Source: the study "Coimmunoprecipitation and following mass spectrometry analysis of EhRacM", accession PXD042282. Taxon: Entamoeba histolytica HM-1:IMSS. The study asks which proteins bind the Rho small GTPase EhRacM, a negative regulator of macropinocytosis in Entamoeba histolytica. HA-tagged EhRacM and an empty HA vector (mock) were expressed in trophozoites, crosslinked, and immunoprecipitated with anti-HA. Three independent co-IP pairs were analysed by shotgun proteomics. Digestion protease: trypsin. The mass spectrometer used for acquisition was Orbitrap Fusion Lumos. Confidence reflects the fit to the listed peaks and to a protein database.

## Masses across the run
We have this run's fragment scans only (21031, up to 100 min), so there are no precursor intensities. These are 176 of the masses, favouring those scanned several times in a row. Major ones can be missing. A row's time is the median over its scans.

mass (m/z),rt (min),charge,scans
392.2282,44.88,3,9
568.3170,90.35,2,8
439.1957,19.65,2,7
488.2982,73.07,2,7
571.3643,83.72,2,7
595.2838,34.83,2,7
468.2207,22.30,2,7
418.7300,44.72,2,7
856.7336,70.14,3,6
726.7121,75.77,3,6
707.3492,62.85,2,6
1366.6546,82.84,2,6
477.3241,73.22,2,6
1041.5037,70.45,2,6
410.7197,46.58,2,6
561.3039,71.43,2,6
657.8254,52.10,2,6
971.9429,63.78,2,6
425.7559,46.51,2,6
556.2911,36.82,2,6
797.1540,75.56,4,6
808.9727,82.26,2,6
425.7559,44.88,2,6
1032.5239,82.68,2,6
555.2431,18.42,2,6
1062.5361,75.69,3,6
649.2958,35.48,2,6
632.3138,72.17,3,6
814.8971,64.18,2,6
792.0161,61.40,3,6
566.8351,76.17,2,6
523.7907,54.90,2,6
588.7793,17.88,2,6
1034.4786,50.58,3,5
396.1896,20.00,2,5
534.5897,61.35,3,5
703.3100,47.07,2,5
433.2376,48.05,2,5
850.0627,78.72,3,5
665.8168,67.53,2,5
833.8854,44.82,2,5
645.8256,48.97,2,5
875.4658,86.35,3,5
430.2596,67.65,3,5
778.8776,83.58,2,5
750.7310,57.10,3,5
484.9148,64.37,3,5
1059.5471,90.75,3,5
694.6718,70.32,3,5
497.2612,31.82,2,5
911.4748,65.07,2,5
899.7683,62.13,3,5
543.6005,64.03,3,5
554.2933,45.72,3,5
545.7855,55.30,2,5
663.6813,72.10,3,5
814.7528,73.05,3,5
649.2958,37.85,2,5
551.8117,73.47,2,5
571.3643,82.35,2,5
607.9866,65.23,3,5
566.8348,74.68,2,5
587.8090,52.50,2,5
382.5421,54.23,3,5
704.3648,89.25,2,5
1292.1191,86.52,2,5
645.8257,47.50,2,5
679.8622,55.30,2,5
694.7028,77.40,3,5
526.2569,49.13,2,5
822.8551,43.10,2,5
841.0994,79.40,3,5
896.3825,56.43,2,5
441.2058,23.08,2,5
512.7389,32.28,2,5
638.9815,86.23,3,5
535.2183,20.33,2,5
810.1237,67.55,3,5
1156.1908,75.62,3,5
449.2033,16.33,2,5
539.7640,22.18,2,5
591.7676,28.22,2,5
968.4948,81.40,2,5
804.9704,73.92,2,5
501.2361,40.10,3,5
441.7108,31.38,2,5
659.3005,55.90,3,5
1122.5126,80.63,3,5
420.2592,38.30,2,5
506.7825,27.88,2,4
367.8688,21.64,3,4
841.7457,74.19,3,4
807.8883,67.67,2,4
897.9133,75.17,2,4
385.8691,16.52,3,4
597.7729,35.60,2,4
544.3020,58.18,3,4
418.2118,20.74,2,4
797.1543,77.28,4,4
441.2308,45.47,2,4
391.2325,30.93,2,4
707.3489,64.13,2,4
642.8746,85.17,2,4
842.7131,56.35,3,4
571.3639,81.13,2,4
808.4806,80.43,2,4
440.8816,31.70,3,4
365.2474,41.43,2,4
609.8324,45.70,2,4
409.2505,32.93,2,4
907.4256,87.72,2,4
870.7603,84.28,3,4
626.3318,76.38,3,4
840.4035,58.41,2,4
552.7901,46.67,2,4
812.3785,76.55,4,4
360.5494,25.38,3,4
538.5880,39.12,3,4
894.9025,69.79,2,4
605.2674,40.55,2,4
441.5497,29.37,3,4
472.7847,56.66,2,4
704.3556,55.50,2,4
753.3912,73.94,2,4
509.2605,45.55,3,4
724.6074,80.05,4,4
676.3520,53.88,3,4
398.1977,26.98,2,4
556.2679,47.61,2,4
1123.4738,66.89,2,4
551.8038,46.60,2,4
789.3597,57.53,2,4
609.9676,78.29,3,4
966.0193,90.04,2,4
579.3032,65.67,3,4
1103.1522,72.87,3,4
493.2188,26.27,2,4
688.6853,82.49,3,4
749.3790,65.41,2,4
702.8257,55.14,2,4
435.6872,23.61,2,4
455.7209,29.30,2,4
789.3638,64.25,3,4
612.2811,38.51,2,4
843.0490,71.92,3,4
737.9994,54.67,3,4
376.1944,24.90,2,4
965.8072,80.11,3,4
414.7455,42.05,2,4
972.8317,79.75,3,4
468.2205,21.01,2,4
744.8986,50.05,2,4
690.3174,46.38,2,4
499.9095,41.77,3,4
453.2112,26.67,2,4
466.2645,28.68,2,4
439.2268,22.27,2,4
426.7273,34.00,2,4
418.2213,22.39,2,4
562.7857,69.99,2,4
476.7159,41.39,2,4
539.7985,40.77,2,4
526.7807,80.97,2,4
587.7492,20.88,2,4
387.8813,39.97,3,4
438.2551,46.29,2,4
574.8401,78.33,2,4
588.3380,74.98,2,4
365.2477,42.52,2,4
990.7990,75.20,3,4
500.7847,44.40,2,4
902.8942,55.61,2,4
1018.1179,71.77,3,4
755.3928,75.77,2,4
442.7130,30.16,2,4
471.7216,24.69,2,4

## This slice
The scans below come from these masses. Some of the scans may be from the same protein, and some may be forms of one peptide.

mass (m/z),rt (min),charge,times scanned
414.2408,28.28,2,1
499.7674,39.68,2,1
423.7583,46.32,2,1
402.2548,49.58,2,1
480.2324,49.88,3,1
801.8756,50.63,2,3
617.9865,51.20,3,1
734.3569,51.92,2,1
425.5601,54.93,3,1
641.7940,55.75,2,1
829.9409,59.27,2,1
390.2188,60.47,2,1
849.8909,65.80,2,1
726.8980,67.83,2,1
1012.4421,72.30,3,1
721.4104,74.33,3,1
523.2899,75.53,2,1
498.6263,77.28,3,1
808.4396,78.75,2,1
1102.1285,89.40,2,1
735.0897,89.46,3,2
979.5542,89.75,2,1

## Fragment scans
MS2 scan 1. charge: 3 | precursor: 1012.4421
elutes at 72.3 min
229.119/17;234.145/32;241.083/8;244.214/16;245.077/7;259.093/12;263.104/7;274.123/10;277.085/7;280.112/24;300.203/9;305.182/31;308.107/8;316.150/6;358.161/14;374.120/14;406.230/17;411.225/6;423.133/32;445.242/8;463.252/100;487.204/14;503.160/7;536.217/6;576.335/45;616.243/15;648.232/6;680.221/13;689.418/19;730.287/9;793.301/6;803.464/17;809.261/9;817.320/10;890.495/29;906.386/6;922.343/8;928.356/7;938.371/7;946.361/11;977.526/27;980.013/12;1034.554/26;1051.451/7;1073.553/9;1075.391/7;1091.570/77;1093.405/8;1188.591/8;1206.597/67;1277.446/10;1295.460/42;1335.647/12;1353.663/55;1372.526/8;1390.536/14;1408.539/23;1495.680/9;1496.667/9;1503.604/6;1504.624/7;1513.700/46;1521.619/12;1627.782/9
Match: LDEEEGGSEM[+15.9949]SDLLC[+57.0215]FDGGSSNLIGTASK with an M+1 precursor [confident, 99%]
Peak labels: y2 at 234.145, y3 at 305.182, y4 at 406.230, y5 at 463.252, y6 at 576.335, y7 at 689.418, y8 at 803.464, y9 at 890.495, y10 at 977.526, y11 at 1034.554, y12 at 1091.570, y13 at 1206.597, y14 at 1353.663, y15 at 1513.700, b2 at 229.119, b3 at 358.161, b4 at 487.204, b5 at 616.243, b7 at 730.287, b8 at 817.320, b9 at 946.361, b10 at 1093.405, b12 at 1295.460, b13 at 1408.539, b14 at 1521.619, y5-H2O at 445.242, y12-H2O at 1073.553, y13-H2O at 1188.591, y14-H2O at 1335.647, y15-H2O at 1495.680, y15-NH3 at 1496.667, b9-H2O at 928.356, b10-H2O at 1075.391, b12-H2O at 1277.446, b13-H2O at 1390.536, b14-H2O at 1503.604, int. EE-H2O at 241.083, int. DE at 245.077, int. EE at 259.093, int. FD at 263.104, int. LC[+57.0215] at 274.123, int. EM[+15.9949] at 277.085, int. C[+57.0215]F-CO at 280.112, int. C[+57.0215]F at 308.107, int. SDL at 316.150, int. DEE at 374.120, int. C[+57.0215]FD at 423.133, int. DEEE at 503.160, int. LC[+57.0215]FD at 536.217

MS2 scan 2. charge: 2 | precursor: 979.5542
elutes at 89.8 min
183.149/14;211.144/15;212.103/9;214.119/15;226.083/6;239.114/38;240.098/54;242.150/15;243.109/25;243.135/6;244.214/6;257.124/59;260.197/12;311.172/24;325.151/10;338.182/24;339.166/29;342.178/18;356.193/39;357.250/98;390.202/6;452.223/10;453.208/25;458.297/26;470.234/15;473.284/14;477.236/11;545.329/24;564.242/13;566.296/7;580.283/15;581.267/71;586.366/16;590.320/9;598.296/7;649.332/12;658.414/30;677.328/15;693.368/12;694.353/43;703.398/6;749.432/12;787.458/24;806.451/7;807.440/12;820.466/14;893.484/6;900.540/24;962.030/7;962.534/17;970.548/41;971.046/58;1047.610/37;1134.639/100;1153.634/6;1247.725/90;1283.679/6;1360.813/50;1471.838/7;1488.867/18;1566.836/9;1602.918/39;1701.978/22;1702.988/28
Match: QQVNQLLSFLELSTPLK [confident, 99%]
Peak labels: y2 at 260.197, y3 at 357.250, y4 at 458.297, y5 at 545.329, y6 at 658.414, y7 at 787.458, y8 at 900.540, y9 at 1047.610, y10 at 1134.639, y11 at 1247.725, y12 at 1360.813, y13 at 1488.867, y14 at 1602.918, y15 at 1701.978, b2 at 257.124, b3 at 356.193, b4 at 470.234, b5 at 598.296, y13-NH3 at 1471.838, b2-H2O at 239.114, b2-NH3 at 240.098, b3-H2O at 338.182, b3-NH3 at 339.166, b4-H2O at 452.223, b4-NH3 at 453.208, b5-H2O at 580.283, b5-NH3 at 581.267, b6-H2O at 693.368, b6-NH3 at 694.353, b7-H2O at 806.451, b7-NH3 at 807.440, b8-H2O at 893.484, b10-H2O at 1153.634, prec-H2O^2+ at 970.548, prec-NH3^2+ at 971.046, int. PL-CO at 183.149, int. PL at 211.144, int. VN at 214.119, int. QL at 242.150, int. NQ at 243.109, int. LE at 243.135, int. QVN at 342.178, int. FLE at 390.202, int. SFLE at 477.236, y15 isotope at 1702.988

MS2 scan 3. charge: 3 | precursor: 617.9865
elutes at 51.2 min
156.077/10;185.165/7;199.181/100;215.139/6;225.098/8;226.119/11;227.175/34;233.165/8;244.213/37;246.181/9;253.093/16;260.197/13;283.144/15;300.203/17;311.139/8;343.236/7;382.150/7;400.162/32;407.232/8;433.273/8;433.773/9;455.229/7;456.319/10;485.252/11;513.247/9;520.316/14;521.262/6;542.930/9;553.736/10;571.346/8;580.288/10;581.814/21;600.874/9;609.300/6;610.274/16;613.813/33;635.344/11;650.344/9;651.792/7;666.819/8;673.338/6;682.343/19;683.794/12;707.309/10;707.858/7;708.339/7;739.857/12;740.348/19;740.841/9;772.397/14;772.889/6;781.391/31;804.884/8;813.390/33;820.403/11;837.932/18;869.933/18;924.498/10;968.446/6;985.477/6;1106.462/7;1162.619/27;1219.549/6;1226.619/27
Match: ILFDHPQQTHDIM[+15.9949]LK [confident, 99%]
Peak labels: y2 at 260.197, y3 at 407.232, y4 at 520.316, y5 at 635.344, y6 at 772.397, y10 at 1226.619, y10^2+ at 613.813, y11^2+ at 682.343, y12^2+ at 739.857, y13^2+ at 813.390, y14^2+ at 869.933, y14^3+ at 580.288, b2 at 227.175, b10^2+ at 609.300, b11^2+ at 666.819, y3-CH4SO at 343.236, y4-CH4SO at 456.319, y5-CH4SO at 571.346, y10-CH4SO at 1162.619, y10-CH4SO^2+ at 581.814, y11-CH4SO^2+ at 650.344, y11-H2O^2+ at 673.338, y12-CH4SO^2+ at 707.858, y13-CH4SO^2+ at 781.391, y13-NH3^2+ at 804.884, y14-CH4SO^2+ at 837.932, a2 at 199.181, int. FDH at 400.162, int. LFDH at 513.247, int. PQQTHD at 707.309

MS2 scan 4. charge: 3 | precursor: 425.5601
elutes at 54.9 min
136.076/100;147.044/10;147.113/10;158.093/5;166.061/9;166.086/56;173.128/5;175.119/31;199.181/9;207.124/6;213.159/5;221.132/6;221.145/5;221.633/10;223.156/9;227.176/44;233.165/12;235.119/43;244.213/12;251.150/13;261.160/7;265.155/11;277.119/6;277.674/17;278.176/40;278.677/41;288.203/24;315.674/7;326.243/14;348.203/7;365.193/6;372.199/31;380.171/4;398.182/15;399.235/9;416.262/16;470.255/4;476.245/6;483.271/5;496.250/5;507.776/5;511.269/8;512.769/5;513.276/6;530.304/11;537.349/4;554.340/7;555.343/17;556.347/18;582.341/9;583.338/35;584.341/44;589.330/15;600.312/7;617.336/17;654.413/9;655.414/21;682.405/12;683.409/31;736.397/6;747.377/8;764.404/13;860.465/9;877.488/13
Match: YPHLFSNQLR [confident, 99%]
Peak labels: y1 at 175.119, y2 at 288.203, y3 at 416.262, y4 at 530.304, y5 at 617.336, y6 at 764.404, y7 at 877.488, y8^2+ at 507.776, b3 at 398.182, b4 at 511.269, y1-NH3 at 158.093, y3-NH3 at 399.235, y4-NH3 at 513.276, y5-NH3 at 600.312, y6-NH3 at 747.377, y7-NH3 at 860.465, b3-H2O at 380.171, a4 at 483.271, int. PHL at 348.203, Y immonium at 136.076

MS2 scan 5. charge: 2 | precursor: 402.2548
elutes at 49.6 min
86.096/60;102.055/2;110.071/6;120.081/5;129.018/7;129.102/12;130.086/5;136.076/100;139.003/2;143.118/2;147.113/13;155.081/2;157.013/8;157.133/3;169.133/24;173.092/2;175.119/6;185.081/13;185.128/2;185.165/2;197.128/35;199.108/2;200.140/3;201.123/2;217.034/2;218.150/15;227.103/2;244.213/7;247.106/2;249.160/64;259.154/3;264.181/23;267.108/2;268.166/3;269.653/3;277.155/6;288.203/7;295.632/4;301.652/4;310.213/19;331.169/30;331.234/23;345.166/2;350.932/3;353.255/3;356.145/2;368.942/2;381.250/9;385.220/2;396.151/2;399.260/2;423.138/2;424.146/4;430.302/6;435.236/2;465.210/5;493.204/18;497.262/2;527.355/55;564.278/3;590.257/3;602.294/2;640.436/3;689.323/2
Match: YLPVIAK [confident, 99%]
Peak labels: y1 at 147.113, y2 at 218.150, y3 at 331.234, y4 at 430.302, y5 at 527.355, y5^2+ at 264.181, y6 at 640.436, b2 at 277.155, y1-H2O at 129.102, y1-NH3 at 130.086, y2-H2O at 200.140, y2-NH3 at 201.123, a2 at 249.160, int. IA-CO at 157.133, int. PV-CO at 169.133, int. IA at 185.128, int. PV at 197.128, int. LPV at 310.213, int. PVIA at 381.250, L/I immonium at 86.096, Y immonium at 136.076

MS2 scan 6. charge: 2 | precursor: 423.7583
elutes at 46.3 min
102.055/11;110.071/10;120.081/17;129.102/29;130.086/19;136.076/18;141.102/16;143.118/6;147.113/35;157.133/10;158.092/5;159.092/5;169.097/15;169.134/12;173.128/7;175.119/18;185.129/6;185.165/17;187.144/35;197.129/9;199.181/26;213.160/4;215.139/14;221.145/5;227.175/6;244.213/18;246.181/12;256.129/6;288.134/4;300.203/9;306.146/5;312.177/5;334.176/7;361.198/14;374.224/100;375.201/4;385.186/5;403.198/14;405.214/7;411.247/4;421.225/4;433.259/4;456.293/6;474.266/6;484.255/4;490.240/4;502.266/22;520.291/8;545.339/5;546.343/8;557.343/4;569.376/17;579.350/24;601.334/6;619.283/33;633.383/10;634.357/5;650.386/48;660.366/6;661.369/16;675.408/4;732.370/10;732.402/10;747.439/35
Match: VPASFVVK [confident, 99%]
Peak labels: y1 at 147.113, y2 at 246.181, y5 at 579.350, y6 at 650.386, y7 at 747.439, y7^2+ at 374.224, b2 at 197.129, b5 at 502.266, b6 at 601.334, y1-H2O at 129.102, y1-NH3 at 130.086, b5-H2O at 484.255, a2 at 169.134, int. PAS at 256.129, int. ASF-H2O at 288.134, int. ASF at 306.146, int. SFV at 334.176, int. PASF at 403.198, int. ASFV at 405.214, F immonium at 120.081

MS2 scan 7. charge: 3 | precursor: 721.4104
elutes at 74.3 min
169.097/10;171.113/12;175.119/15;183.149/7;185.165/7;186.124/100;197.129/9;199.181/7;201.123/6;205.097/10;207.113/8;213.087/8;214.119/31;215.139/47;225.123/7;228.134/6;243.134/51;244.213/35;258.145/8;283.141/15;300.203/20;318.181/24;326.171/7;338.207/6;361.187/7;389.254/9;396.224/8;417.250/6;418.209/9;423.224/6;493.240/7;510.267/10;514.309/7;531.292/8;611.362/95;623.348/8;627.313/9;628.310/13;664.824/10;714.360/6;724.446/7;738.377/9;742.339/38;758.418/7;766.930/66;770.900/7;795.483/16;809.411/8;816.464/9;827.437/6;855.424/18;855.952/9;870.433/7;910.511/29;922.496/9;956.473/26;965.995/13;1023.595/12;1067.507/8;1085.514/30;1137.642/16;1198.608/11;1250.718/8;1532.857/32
Match: NVFGLVPGQLNIDAIPPNKR [confident, 99%]
Peak labels: y1 at 175.119, y4 at 514.309, y5 at 611.362, y6 at 724.446, y7 at 795.483, y8 at 910.511, y9 at 1023.595, y10 at 1137.642, y11 at 1250.718, y14 at 1532.857, y14^2+ at 766.930, y15^2+ at 816.464, b2 at 214.119, b3 at 361.187, b4 at 418.209, b5 at 531.292, y14-NH3^2+ at 758.418, a2 at 186.124, int. GL at 171.113, int. VP at 197.129, int. FG at 205.097, int. LN at 228.134, int. PGQ at 283.141, int. FGL at 318.181, int. PGQL at 396.224, int. VFGL at 417.250, int. PGQLN at 510.267, int. PGQLNI at 623.348

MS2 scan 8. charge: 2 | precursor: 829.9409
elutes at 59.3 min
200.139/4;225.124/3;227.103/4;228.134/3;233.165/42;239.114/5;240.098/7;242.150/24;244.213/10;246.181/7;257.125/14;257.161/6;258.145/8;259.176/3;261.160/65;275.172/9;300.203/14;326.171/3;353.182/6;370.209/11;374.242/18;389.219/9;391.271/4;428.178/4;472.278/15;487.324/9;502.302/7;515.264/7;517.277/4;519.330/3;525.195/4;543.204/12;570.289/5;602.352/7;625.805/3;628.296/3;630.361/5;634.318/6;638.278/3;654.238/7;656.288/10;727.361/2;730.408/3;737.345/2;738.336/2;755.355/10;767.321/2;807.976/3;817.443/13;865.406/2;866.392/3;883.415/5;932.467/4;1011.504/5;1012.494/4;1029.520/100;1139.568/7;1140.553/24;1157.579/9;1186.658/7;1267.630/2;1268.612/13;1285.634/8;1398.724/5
Match: LFIQQPDSQDLVQK [confident, 99%]
Peak labels: y2 at 275.172, y4 at 487.324, y5 at 602.352, y6 at 730.408, y7 at 817.443, y8 at 932.467, y9 at 1029.520, y9^2+ at 515.264, y10 at 1157.579, y12 at 1398.724, b2 at 261.160, b3 at 374.242, b4 at 502.302, b5 at 630.361, b11 at 1285.634, y2-H2O at 257.161, y2-NH3 at 258.145, y9-H2O at 1011.504, y9-NH3 at 1012.494, y10-H2O at 1139.568, y10-NH3 at 1140.553, y10-H2O^2+ at 570.289, y11-H2O^2+ at 634.318, b11-H2O at 1267.630, b11-NH3 at 1268.612, a2 at 233.165, int. VQ-CO at 200.139, int. VQ at 228.134, int. IQ at 242.150, int. QQ at 257.125, int. IQQ at 370.209, int. FIQ at 389.219, int. QPDS at 428.178, int. FIQQ at 517.277, int. PDSQD at 543.204, int. PDSQDL at 656.288

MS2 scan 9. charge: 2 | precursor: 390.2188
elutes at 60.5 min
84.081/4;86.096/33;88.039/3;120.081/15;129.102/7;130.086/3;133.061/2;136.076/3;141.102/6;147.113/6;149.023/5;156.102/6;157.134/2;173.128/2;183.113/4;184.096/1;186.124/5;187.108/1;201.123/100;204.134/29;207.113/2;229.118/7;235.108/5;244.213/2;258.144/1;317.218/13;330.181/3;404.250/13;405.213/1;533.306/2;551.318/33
Match: DIFSIGK [confident, 99%]
Peak labels: y1 at 147.113, y2 at 204.134, y3 at 317.218, y4 at 404.250, y5 at 551.318, b2 at 229.118, y1-H2O at 129.102, y1-NH3 at 130.086, y2-H2O at 186.124, y2-NH3 at 187.108, y5-H2O at 533.306, a1 at 88.039, a2 at 201.123, int. FS-CO at 207.113, int. FS at 235.108, int. SIG at 258.144, int. FSIG at 405.213, K-NH3 immonium at 84.081, L/I immonium at 86.096, F immonium at 120.081

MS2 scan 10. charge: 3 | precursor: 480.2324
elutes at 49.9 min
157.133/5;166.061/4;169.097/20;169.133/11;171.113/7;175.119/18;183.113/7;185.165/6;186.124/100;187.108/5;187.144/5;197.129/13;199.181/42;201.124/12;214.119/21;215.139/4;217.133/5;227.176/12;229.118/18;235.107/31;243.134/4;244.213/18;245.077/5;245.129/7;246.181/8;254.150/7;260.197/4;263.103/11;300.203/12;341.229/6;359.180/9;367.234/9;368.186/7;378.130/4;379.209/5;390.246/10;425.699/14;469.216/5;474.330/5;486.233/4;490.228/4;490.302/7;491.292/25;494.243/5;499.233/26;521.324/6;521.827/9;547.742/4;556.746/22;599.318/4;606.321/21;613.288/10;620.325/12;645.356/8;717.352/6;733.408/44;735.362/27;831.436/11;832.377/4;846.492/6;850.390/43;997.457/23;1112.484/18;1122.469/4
Match: NVLDFDEDTSKR [confident, 99%]
Peak labels: y1 at 175.119, y3 at 390.246, y4 at 491.292, y5 at 606.321, y6 at 735.362, y6^2+ at 368.186, y7 at 850.390, y7^2+ at 425.699, y8 at 997.457, y8^2+ at 499.233, y9 at 1112.484, y9^2+ at 556.746, y10^2+ at 613.288, b2 at 214.119, y6-H2O at 717.352, y6-H2O^2+ at 359.180, y7-H2O at 832.377, y8-H2O^2+ at 490.228, y9-H2O^2+ at 547.742, a2 at 186.124, int. LD-CO at 201.124, int. LD at 229.118, int. DF-CO at 235.107, int. DE at 245.077, int. DF at 263.103, int. DFD at 378.130

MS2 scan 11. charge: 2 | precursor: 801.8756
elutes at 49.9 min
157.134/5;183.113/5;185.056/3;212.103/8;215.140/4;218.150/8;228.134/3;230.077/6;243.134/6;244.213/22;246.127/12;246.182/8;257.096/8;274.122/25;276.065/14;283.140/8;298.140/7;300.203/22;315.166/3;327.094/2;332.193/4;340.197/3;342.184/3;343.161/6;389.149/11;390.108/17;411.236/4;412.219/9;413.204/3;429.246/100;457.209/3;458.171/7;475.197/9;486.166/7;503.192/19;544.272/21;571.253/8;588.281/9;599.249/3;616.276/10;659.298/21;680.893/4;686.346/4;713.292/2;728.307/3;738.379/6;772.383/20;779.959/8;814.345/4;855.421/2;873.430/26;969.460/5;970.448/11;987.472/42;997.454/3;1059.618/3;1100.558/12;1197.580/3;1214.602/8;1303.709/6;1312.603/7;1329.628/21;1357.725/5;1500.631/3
Match: LC[+57.0215]DNLNTLDDPNAK [confident, 99%]
Peak labels: y2 at 218.150, y3 at 332.193, y4 at 429.246, y5 at 544.272, y6 at 659.298, y7 at 772.383, y8 at 873.430, y9 at 987.472, y10 at 1100.558, y11 at 1214.602, y12 at 1329.628, b2 at 274.122, b3 at 389.149, b4 at 503.192, b5 at 616.276, y3-NH3 at 315.166, y4-H2O at 411.236, y4-NH3 at 412.219, y8-H2O at 855.421, y9-H2O at 969.460, y9-NH3 at 970.448, y11-NH3 at 1197.580, y12-NH3 at 1312.603, b4-NH3 at 486.166, b5-NH3 at 599.249, b6-NH3 at 713.292, b7-NH3 at 814.345, a2 at 246.127, a4 at 475.197, a5 at 588.281, int. PN at 212.103, int. TL at 215.140, int. NL at 228.134, int. DN at 230.077, int. C[+57.0215]D at 276.065, int. PNA at 283.140, int. DNL at 343.161, int. C[+57.0215]DN at 390.108

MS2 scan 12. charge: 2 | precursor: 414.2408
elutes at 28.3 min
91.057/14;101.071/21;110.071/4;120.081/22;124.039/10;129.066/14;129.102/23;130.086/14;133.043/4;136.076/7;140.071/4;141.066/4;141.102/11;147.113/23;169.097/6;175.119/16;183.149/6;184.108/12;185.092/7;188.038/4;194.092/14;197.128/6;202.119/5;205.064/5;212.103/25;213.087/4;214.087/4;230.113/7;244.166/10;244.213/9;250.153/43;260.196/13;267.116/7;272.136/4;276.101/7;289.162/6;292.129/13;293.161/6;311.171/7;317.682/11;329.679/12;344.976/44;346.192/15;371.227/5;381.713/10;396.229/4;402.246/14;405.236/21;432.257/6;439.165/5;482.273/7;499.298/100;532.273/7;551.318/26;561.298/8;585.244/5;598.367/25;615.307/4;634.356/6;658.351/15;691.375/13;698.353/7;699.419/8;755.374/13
Match: QTVPINR [confident, 99%]
Peak labels: y1 at 175.119, y2 at 289.162, y3 at 402.246, y4 at 499.298, y4^2+ at 250.153, y5 at 598.367, y6 at 699.419, b2 at 230.113, y2-NH3 at 272.136, y4-NH3 at 482.273, b2-H2O at 212.103, b2-NH3 at 213.087, b3-H2O at 311.171, a1 at 101.071, a2 at 202.119, prec-H2O^2+ at 405.236
Probable co-eluting peptide: AGM[+15.9949]YQIK, charge 2, m/z 413.71; its peaks: b2 at 129.066, y1 at 147.113, y2 at 260.196, b3 at 276.101, b4 at 439.165, y4 at 551.318, y5 at 698.353, y6 at 755.374

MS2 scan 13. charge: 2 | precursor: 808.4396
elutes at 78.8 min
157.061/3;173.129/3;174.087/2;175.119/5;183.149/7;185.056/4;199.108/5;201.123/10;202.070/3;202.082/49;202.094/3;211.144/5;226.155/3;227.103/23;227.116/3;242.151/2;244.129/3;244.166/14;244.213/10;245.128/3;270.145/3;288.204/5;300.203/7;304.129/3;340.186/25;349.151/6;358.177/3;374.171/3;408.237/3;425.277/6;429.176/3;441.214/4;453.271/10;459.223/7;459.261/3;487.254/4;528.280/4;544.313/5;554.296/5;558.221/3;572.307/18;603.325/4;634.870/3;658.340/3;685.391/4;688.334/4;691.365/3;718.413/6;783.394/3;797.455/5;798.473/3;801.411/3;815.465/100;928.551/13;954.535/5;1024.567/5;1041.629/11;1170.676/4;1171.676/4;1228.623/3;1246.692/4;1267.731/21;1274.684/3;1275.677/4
Match: SNFPELLPPYTLPK [confident, 99%]
Peak labels: y2 at 244.166, y6 at 718.413, y7 at 815.465, y7^2+ at 408.237, y8 at 928.551, y9 at 1041.629, y10 at 1170.676, y11 at 1267.731, b2 at 202.082, b3 at 349.151, b6 at 688.334, b7 at 801.411, y2-H2O at 226.155, y7-H2O at 797.455, b2-NH3 at 185.056, b4-NH3 at 429.176, b5-NH3 at 558.221, a2 at 174.087, int. LP-CO at 183.149, int. PE-CO at 199.108, int. LP at 211.144, int. PE at 227.103, int. FP at 245.128, int. PEL at 340.186, int. PPY at 358.177, int. FPE at 374.171, int. PELL at 453.271, int. PPYT at 459.223, int. FPEL at 487.254, int. PPYTL at 572.307, y10 isotope at 1171.676

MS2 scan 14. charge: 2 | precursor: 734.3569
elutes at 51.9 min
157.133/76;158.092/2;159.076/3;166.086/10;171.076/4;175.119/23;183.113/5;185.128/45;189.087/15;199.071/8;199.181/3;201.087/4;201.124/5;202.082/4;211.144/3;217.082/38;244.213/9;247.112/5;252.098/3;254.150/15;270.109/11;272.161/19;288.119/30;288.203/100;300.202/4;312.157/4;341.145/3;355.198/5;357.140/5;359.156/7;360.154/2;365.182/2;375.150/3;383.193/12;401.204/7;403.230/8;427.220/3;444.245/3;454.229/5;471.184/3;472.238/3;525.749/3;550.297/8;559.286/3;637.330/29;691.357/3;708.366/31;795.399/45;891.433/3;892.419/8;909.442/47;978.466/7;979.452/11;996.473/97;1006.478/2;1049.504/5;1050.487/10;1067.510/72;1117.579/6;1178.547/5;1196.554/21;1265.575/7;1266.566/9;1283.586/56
Match: ALSEASNSASFDIR [confident, 99%]
Peak labels: y1 at 175.119, y2 at 288.203, y3 at 403.230, y4 at 550.297, y5 at 637.330, y6 at 708.366, y7 at 795.399, y8 at 909.442, y9 at 996.473, y10 at 1067.510, y11 at 1196.554, y12 at 1283.586, b2 at 185.128, b3 at 272.161, b4 at 401.204, b5 at 472.238, y1-NH3 at 158.092, y8-H2O at 891.433, y8-NH3 at 892.419, y9-H2O at 978.466, y9-NH3 at 979.452, y10-H2O at 1049.504, y10-NH3 at 1050.487, y10-NH3^2+ at 525.749, y11-H2O at 1178.547, y12-H2O at 1265.575, y12-NH3 at 1266.566, b3-H2O at 254.150, b4-H2O at 383.193, b5-H2O at 454.229, a2 at 157.133, a5 at 444.245, int. AS at 159.076, int. LS-H2O at 183.113, int. SE-CO at 189.087, int. SE-H2O at 199.071, int. EA at 201.087, int. LS at 201.124, int. SN at 202.082, int. SE at 217.082, int. SEA-H2O at 270.109, int. SEA at 288.119, int. ASNS at 360.154, int. SEAS at 375.150

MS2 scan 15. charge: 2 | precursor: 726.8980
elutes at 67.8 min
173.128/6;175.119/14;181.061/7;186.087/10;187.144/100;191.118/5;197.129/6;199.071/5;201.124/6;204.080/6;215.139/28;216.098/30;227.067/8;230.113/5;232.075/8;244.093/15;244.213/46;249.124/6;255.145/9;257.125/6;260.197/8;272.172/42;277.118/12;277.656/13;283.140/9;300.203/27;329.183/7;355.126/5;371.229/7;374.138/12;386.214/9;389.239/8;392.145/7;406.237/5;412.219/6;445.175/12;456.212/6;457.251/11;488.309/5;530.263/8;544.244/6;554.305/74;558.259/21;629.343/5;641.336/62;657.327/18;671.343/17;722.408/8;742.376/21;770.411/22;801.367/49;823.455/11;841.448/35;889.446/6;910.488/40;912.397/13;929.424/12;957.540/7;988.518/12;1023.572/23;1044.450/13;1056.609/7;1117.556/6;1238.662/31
Match: TISQLSTSFVEIK [confident, 99%]
Peak labels: y2 at 260.197, y3 at 389.239, y4 at 488.309, y6 at 722.408, y7 at 823.455, y8 at 910.488, y9 at 1023.572, y11 at 1238.662, b2 at 215.139, y3-H2O at 371.229, b2-H2O at 197.129, b4-H2O at 412.219, a2 at 187.144, int. ISQ at 329.183

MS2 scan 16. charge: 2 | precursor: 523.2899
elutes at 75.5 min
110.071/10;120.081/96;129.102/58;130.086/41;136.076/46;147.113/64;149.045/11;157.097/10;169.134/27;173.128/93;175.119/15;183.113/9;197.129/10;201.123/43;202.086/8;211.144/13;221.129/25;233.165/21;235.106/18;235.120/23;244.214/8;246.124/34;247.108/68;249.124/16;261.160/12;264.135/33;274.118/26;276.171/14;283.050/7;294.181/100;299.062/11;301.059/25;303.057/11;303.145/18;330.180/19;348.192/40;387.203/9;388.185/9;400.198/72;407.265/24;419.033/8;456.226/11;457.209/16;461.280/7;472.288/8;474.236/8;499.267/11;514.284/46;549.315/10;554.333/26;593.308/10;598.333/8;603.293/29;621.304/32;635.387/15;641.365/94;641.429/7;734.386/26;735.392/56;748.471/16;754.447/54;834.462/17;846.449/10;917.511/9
Match: QYLSFIFK [confident, 99%]
Peak labels: y1 at 147.113, y2 at 294.181, y3 at 407.265, y4 at 554.333, y5 at 641.365, y6 at 754.447, y7 at 917.511, y1-H2O at 129.102, y1-NH3 at 130.086, y2-H2O at 276.171, b2-H2O at 274.118, b3-H2O at 387.203, b3-NH3 at 388.185, b4-H2O at 474.236, b5-H2O at 621.304, b6-H2O at 734.386, a2 at 264.135, prec-H2O^2+ at 514.284, int. LS-CO at 173.128, int. LS-H2O at 183.113, int. LS at 201.123, int. FI-CO at 233.165, int. SF at 235.106, int. FI at 261.160, int. LSF-H2O at 330.180, int. LSF at 348.192, F immonium at 120.081, Y immonium at 136.076

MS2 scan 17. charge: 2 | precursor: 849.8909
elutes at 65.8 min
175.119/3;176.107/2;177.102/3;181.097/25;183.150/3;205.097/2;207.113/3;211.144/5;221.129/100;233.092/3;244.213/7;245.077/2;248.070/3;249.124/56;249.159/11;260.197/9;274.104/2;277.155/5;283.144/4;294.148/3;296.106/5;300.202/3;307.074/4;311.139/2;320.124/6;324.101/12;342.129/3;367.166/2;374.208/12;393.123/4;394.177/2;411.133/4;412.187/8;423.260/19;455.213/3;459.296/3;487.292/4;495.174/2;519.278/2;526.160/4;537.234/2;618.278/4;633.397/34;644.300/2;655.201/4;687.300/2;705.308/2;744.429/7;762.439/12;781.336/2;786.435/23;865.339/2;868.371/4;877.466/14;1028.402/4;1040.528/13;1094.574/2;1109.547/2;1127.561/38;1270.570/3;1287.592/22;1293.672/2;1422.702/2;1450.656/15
Match: TFYC[+57.0215]SYDEPIYIK [confident, 99%]
Peak labels: y2 at 260.197, y3 at 423.260, y5 at 633.397, y6 at 762.439, y7 at 877.466, y8 at 1040.528, y9 at 1127.561, y10 at 1287.592, y10^2+ at 644.300, y11 at 1450.656, b2 at 249.124, b3 at 412.187, y6-H2O at 744.429, y9-H2O at 1109.547, y10-NH3 at 1270.570, b3-H2O at 394.177, a2 at 221.129, int. PI-CO at 183.150, int. PI at 211.144, int. DE at 245.077, int. C[+57.0215]S at 248.070, int. IY-CO at 249.159, int. IY at 277.155, int. FY-CO at 283.144, int. YC[+57.0215]-CO at 296.106, int. FY at 311.139, int. YC[+57.0215] at 324.101, int. DEP at 342.129, int. PIY at 374.208, int. YC[+57.0215]S-H2O at 393.123, int. YC[+57.0215]S at 411.133, int. DEPI at 455.213, int. PIYI at 487.292, int. SYDE at 495.174, int. C[+57.0215]SYD at 526.160

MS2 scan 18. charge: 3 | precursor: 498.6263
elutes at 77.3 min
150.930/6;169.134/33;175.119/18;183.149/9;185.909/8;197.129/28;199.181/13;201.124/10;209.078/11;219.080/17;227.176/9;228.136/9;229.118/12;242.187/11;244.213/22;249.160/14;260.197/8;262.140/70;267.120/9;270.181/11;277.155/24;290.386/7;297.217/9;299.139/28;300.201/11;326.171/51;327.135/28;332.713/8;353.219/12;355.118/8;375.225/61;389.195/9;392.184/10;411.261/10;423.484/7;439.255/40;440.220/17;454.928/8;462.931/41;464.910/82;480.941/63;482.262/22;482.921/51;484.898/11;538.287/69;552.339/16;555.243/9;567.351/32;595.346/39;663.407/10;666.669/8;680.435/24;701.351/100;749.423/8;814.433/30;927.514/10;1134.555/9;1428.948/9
Match: IKPVELLYYLDK [confident, 99%]
Peak labels: y2 at 262.140, y3 at 375.225, y4 at 538.287, y5 at 701.351, y6 at 814.433, y7 at 927.514, b2 at 242.187, b5 at 567.351, b6 at 680.435, b6-NH3 at 663.407, int. PVE at 326.171, int. YLD at 392.184, int. PVEL at 439.255, int. LYY at 440.220, int. PVELL at 552.339, int. YYLD at 555.243

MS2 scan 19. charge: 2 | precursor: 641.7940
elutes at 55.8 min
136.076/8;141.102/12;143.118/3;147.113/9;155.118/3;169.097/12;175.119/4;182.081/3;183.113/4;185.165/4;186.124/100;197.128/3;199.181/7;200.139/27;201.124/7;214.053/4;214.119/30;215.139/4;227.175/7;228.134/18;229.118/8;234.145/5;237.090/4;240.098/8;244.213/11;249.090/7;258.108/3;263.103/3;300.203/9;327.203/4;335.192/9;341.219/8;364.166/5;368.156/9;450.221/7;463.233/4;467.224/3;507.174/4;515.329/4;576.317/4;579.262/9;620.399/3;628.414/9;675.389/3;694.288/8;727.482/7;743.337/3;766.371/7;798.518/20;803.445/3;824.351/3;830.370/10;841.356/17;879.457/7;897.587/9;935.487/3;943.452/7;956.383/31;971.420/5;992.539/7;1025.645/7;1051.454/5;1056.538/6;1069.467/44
Against scan 10, this peptide measures about 156.10 Da lighter. Recurring here: scan 10's b2. Moved by the same mass: that scan's y3 to 234.145 (y2 here), y4 to 335.192 (y3 here), y5 to 450.221 (y4 here), y6 to 579.262 (y5 here), y7 to 694.288 (y6 here).
Match: NVLDFDEDTSK [confident, 99%]
Peak labels: y1 at 147.113, y2 at 234.145, y3 at 335.192, y4 at 450.221, y5 at 579.262, y6 at 694.288, y7 at 841.356, y8 at 956.383, y9 at 1069.467, b2 at 214.119, b3 at 327.203, y9-H2O at 1051.454, a2 at 186.124, int. LD-CO at 201.124, int. LD at 229.118, int. DF at 263.103, int. DFDE at 507.174
Probable co-eluting peptide: EQQVAVIVIQR, charge 2, m/z 641.88; its peaks: y1 at 175.119, b2 at 258.108, y4 at 515.329, y5 at 628.414, y6 at 727.482, y7 at 798.518, y8 at 897.587, y9 at 1025.645

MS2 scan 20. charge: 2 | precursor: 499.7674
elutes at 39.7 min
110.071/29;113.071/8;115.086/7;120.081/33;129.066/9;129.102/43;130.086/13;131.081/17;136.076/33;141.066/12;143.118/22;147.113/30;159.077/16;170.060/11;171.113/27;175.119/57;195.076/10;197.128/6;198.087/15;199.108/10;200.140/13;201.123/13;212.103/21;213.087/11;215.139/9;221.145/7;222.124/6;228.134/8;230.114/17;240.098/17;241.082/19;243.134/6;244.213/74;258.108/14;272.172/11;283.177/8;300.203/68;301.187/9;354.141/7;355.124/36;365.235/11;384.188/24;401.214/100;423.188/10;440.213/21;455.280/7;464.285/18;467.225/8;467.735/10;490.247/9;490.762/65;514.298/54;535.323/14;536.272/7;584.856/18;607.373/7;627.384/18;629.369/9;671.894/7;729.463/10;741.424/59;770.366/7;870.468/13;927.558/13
Match: QENIIPER [confident, 99%]
Peak labels: y1 at 175.119, y3 at 401.214, y4 at 514.298, y5 at 627.384, y6 at 741.424, y7 at 870.468, b2 at 258.108, y3-NH3 at 384.188, b2-H2O at 240.098, b2-NH3 at 241.082, b3-H2O at 354.141, b3-NH3 at 355.124, b4-H2O at 467.225, a2 at 230.114, prec-H2O^2+ at 490.762

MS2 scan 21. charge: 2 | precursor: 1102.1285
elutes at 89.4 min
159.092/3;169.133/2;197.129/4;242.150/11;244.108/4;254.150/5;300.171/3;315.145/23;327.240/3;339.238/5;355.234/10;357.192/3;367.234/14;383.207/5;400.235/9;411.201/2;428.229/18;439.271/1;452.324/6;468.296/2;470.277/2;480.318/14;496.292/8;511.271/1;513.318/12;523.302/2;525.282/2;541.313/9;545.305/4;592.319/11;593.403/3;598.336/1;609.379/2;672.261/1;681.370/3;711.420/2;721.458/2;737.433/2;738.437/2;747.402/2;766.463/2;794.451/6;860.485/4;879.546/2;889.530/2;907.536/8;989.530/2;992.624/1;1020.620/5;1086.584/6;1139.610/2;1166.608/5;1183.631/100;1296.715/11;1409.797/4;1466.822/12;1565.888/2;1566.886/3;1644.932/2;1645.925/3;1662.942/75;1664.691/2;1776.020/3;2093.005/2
Match: WGALLPVGLIPPEITTPVSSR [confident, 99%]
Peak labels: y5 at 545.305, y7 at 747.402, y8 at 860.485, y9 at 989.530, y10 at 1086.584, y11 at 1183.631, y11^2+ at 592.319, y12 at 1296.715, y13 at 1409.797, y14 at 1466.822, y15 at 1565.888, y16 at 1662.942, y17 at 1776.020, b2 at 244.108, b3 at 315.145, b4 at 428.229, b5 at 541.313, b7 at 737.433, b8 at 794.451, b9 at 907.536, b10 at 1020.620, y11-NH3 at 1166.608, y16-H2O at 1644.932, y16-NH3 at 1645.925, b5-H2O at 523.302, b9-H2O at 889.530, a4 at 400.235, a5 at 513.318, a8 at 766.463, a9 at 879.546, a10 at 992.624, int. PV-CO at 169.133, int. PV at 197.129, int. GAL at 242.150, int. PVG at 254.150, int. GALL at 355.234, int. LPVG at 367.234, int. PVGLI at 480.318, W immonium at 159.092, y15 isotope at 1566.886

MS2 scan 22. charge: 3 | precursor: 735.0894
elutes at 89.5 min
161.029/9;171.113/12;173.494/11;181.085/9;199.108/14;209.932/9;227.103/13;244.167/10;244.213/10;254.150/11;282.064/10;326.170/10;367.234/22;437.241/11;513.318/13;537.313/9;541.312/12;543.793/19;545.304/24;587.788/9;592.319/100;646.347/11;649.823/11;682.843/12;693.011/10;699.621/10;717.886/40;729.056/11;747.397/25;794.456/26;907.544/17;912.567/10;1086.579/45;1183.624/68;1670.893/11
The same neutral mass as scan 21, at another charge and at about the same time. Recurring here: scan 21's b5, b8, b9, y5, y7, y10, y11 and y11^2+.
Match: WGALLPVGLIPPEITTPVSSR [probable, 90%]
Peak labels: y5 at 545.304, y6 at 646.347, y7 at 747.397, y10 at 1086.579, y10^2+ at 543.793, y11 at 1183.624, y11^2+ at 592.319, b5 at 541.312, b8 at 794.456, b9 at 907.544, a5 at 513.318, int. GL at 171.113, int. TP at 199.108, int. PE at 227.103, int. PVG at 254.150, int. LPVG at 367.234, int. IPPE at 437.241

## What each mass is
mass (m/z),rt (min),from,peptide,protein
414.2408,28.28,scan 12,QTVPINR,Adaptor protein (AP) family protein (B1N2V8)
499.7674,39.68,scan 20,QENIIPER,Uncharacterized protein (A0A8U0WPC3)
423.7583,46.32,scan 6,VPASFVVK,Adaptor protein (AP) family protein (B1N2V8)
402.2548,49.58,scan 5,YLPVIAK,Adaptor protein (AP) family protein (B1N2V8)
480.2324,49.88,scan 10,NVLDFDEDTSKR,Adaptor protein (AP) family protein (B1N2V8)
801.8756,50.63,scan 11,LC[+57.0215]DNLNTLDDPNAK,Adaptor protein (AP) family protein (B1N2V8)
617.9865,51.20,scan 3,ILFDHPQQTHDIM[+15.9949]LK,Adaptor protein (AP) family protein (B1N2V8)
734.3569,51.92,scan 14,ALSEASNSASFDIR,Adaptor protein (AP) family protein (B1N2V8)
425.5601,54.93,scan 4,YPHLFSNQLR,Adaptor protein (AP) family protein (B1N2V8)
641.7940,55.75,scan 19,NVLDFDEDTSK,Adaptor protein (AP) family protein (B1N2V8)
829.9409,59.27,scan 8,LFIQQPDSQDLVQK,Adaptor protein (AP) family protein (B1N2V8)
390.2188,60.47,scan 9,DIFSIGK,Adaptor protein (AP) family protein (B1N2V8)
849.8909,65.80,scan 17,TFYC[+57.0215]SYDEPIYIK,Adaptor protein (AP) family protein (B1N2V8)
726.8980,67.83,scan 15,TISQLSTSFVEIK,Uncharacterized protein (A0A8U0WPC3)
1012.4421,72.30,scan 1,LDEEEGGSEM[+15.9949]SDLLC[+57.0215]FDGGSSNLIGTASK with an M+1 precursor,Adaptor protein (AP) family protein (B1N2V8)
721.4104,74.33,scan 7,NVFGLVPGQLNIDAIPPNKR,Adaptor protein (AP) family protein (B1N2V8)
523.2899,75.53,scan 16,QYLSFIFK,Adaptor protein (AP) family protein (B1N2V8)
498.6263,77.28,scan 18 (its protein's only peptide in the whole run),IKPVELLYYLDK,Guanine nucleotide exchange factor (C4M885) (rests on one peptide)
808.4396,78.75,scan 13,SNFPELLPPYTLPK,Uncharacterized protein (A0A8U0WPC3)
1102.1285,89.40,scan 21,WGALLPVGLIPPEITTPVSSR,Adaptor protein (AP) family protein (B1N2V8)
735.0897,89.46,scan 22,WGALLPVGLIPPEITTPVSSR,Adaptor protein (AP) family protein (B1N2V8)
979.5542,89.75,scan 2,QQVNQLLSFLELSTPLK,Uncharacterized protein (A0A8U0WPC3)

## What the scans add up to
- Scans 1, 3, 4, 5, 6, 7, 8, 9, 10, 11, 12, 14, 16, 17, 19, 21 and 22: 16 peptides of Adaptor protein (AP) family protein (EHI_013040, B1N2V8). These scans cover residues 312-334, 424-444, 490-517, 526-540, 574-581, 591-631, 637-650, 698-738 and 1078-1085 of its 1091 residues.
- Scans 2, 13, 15 and 20: 4 peptides of Uncharacterized protein (EHI_170450, A0A8U0WPC3). These scans cover residues 9-16, 125-151 and 177-193 of its 209 residues.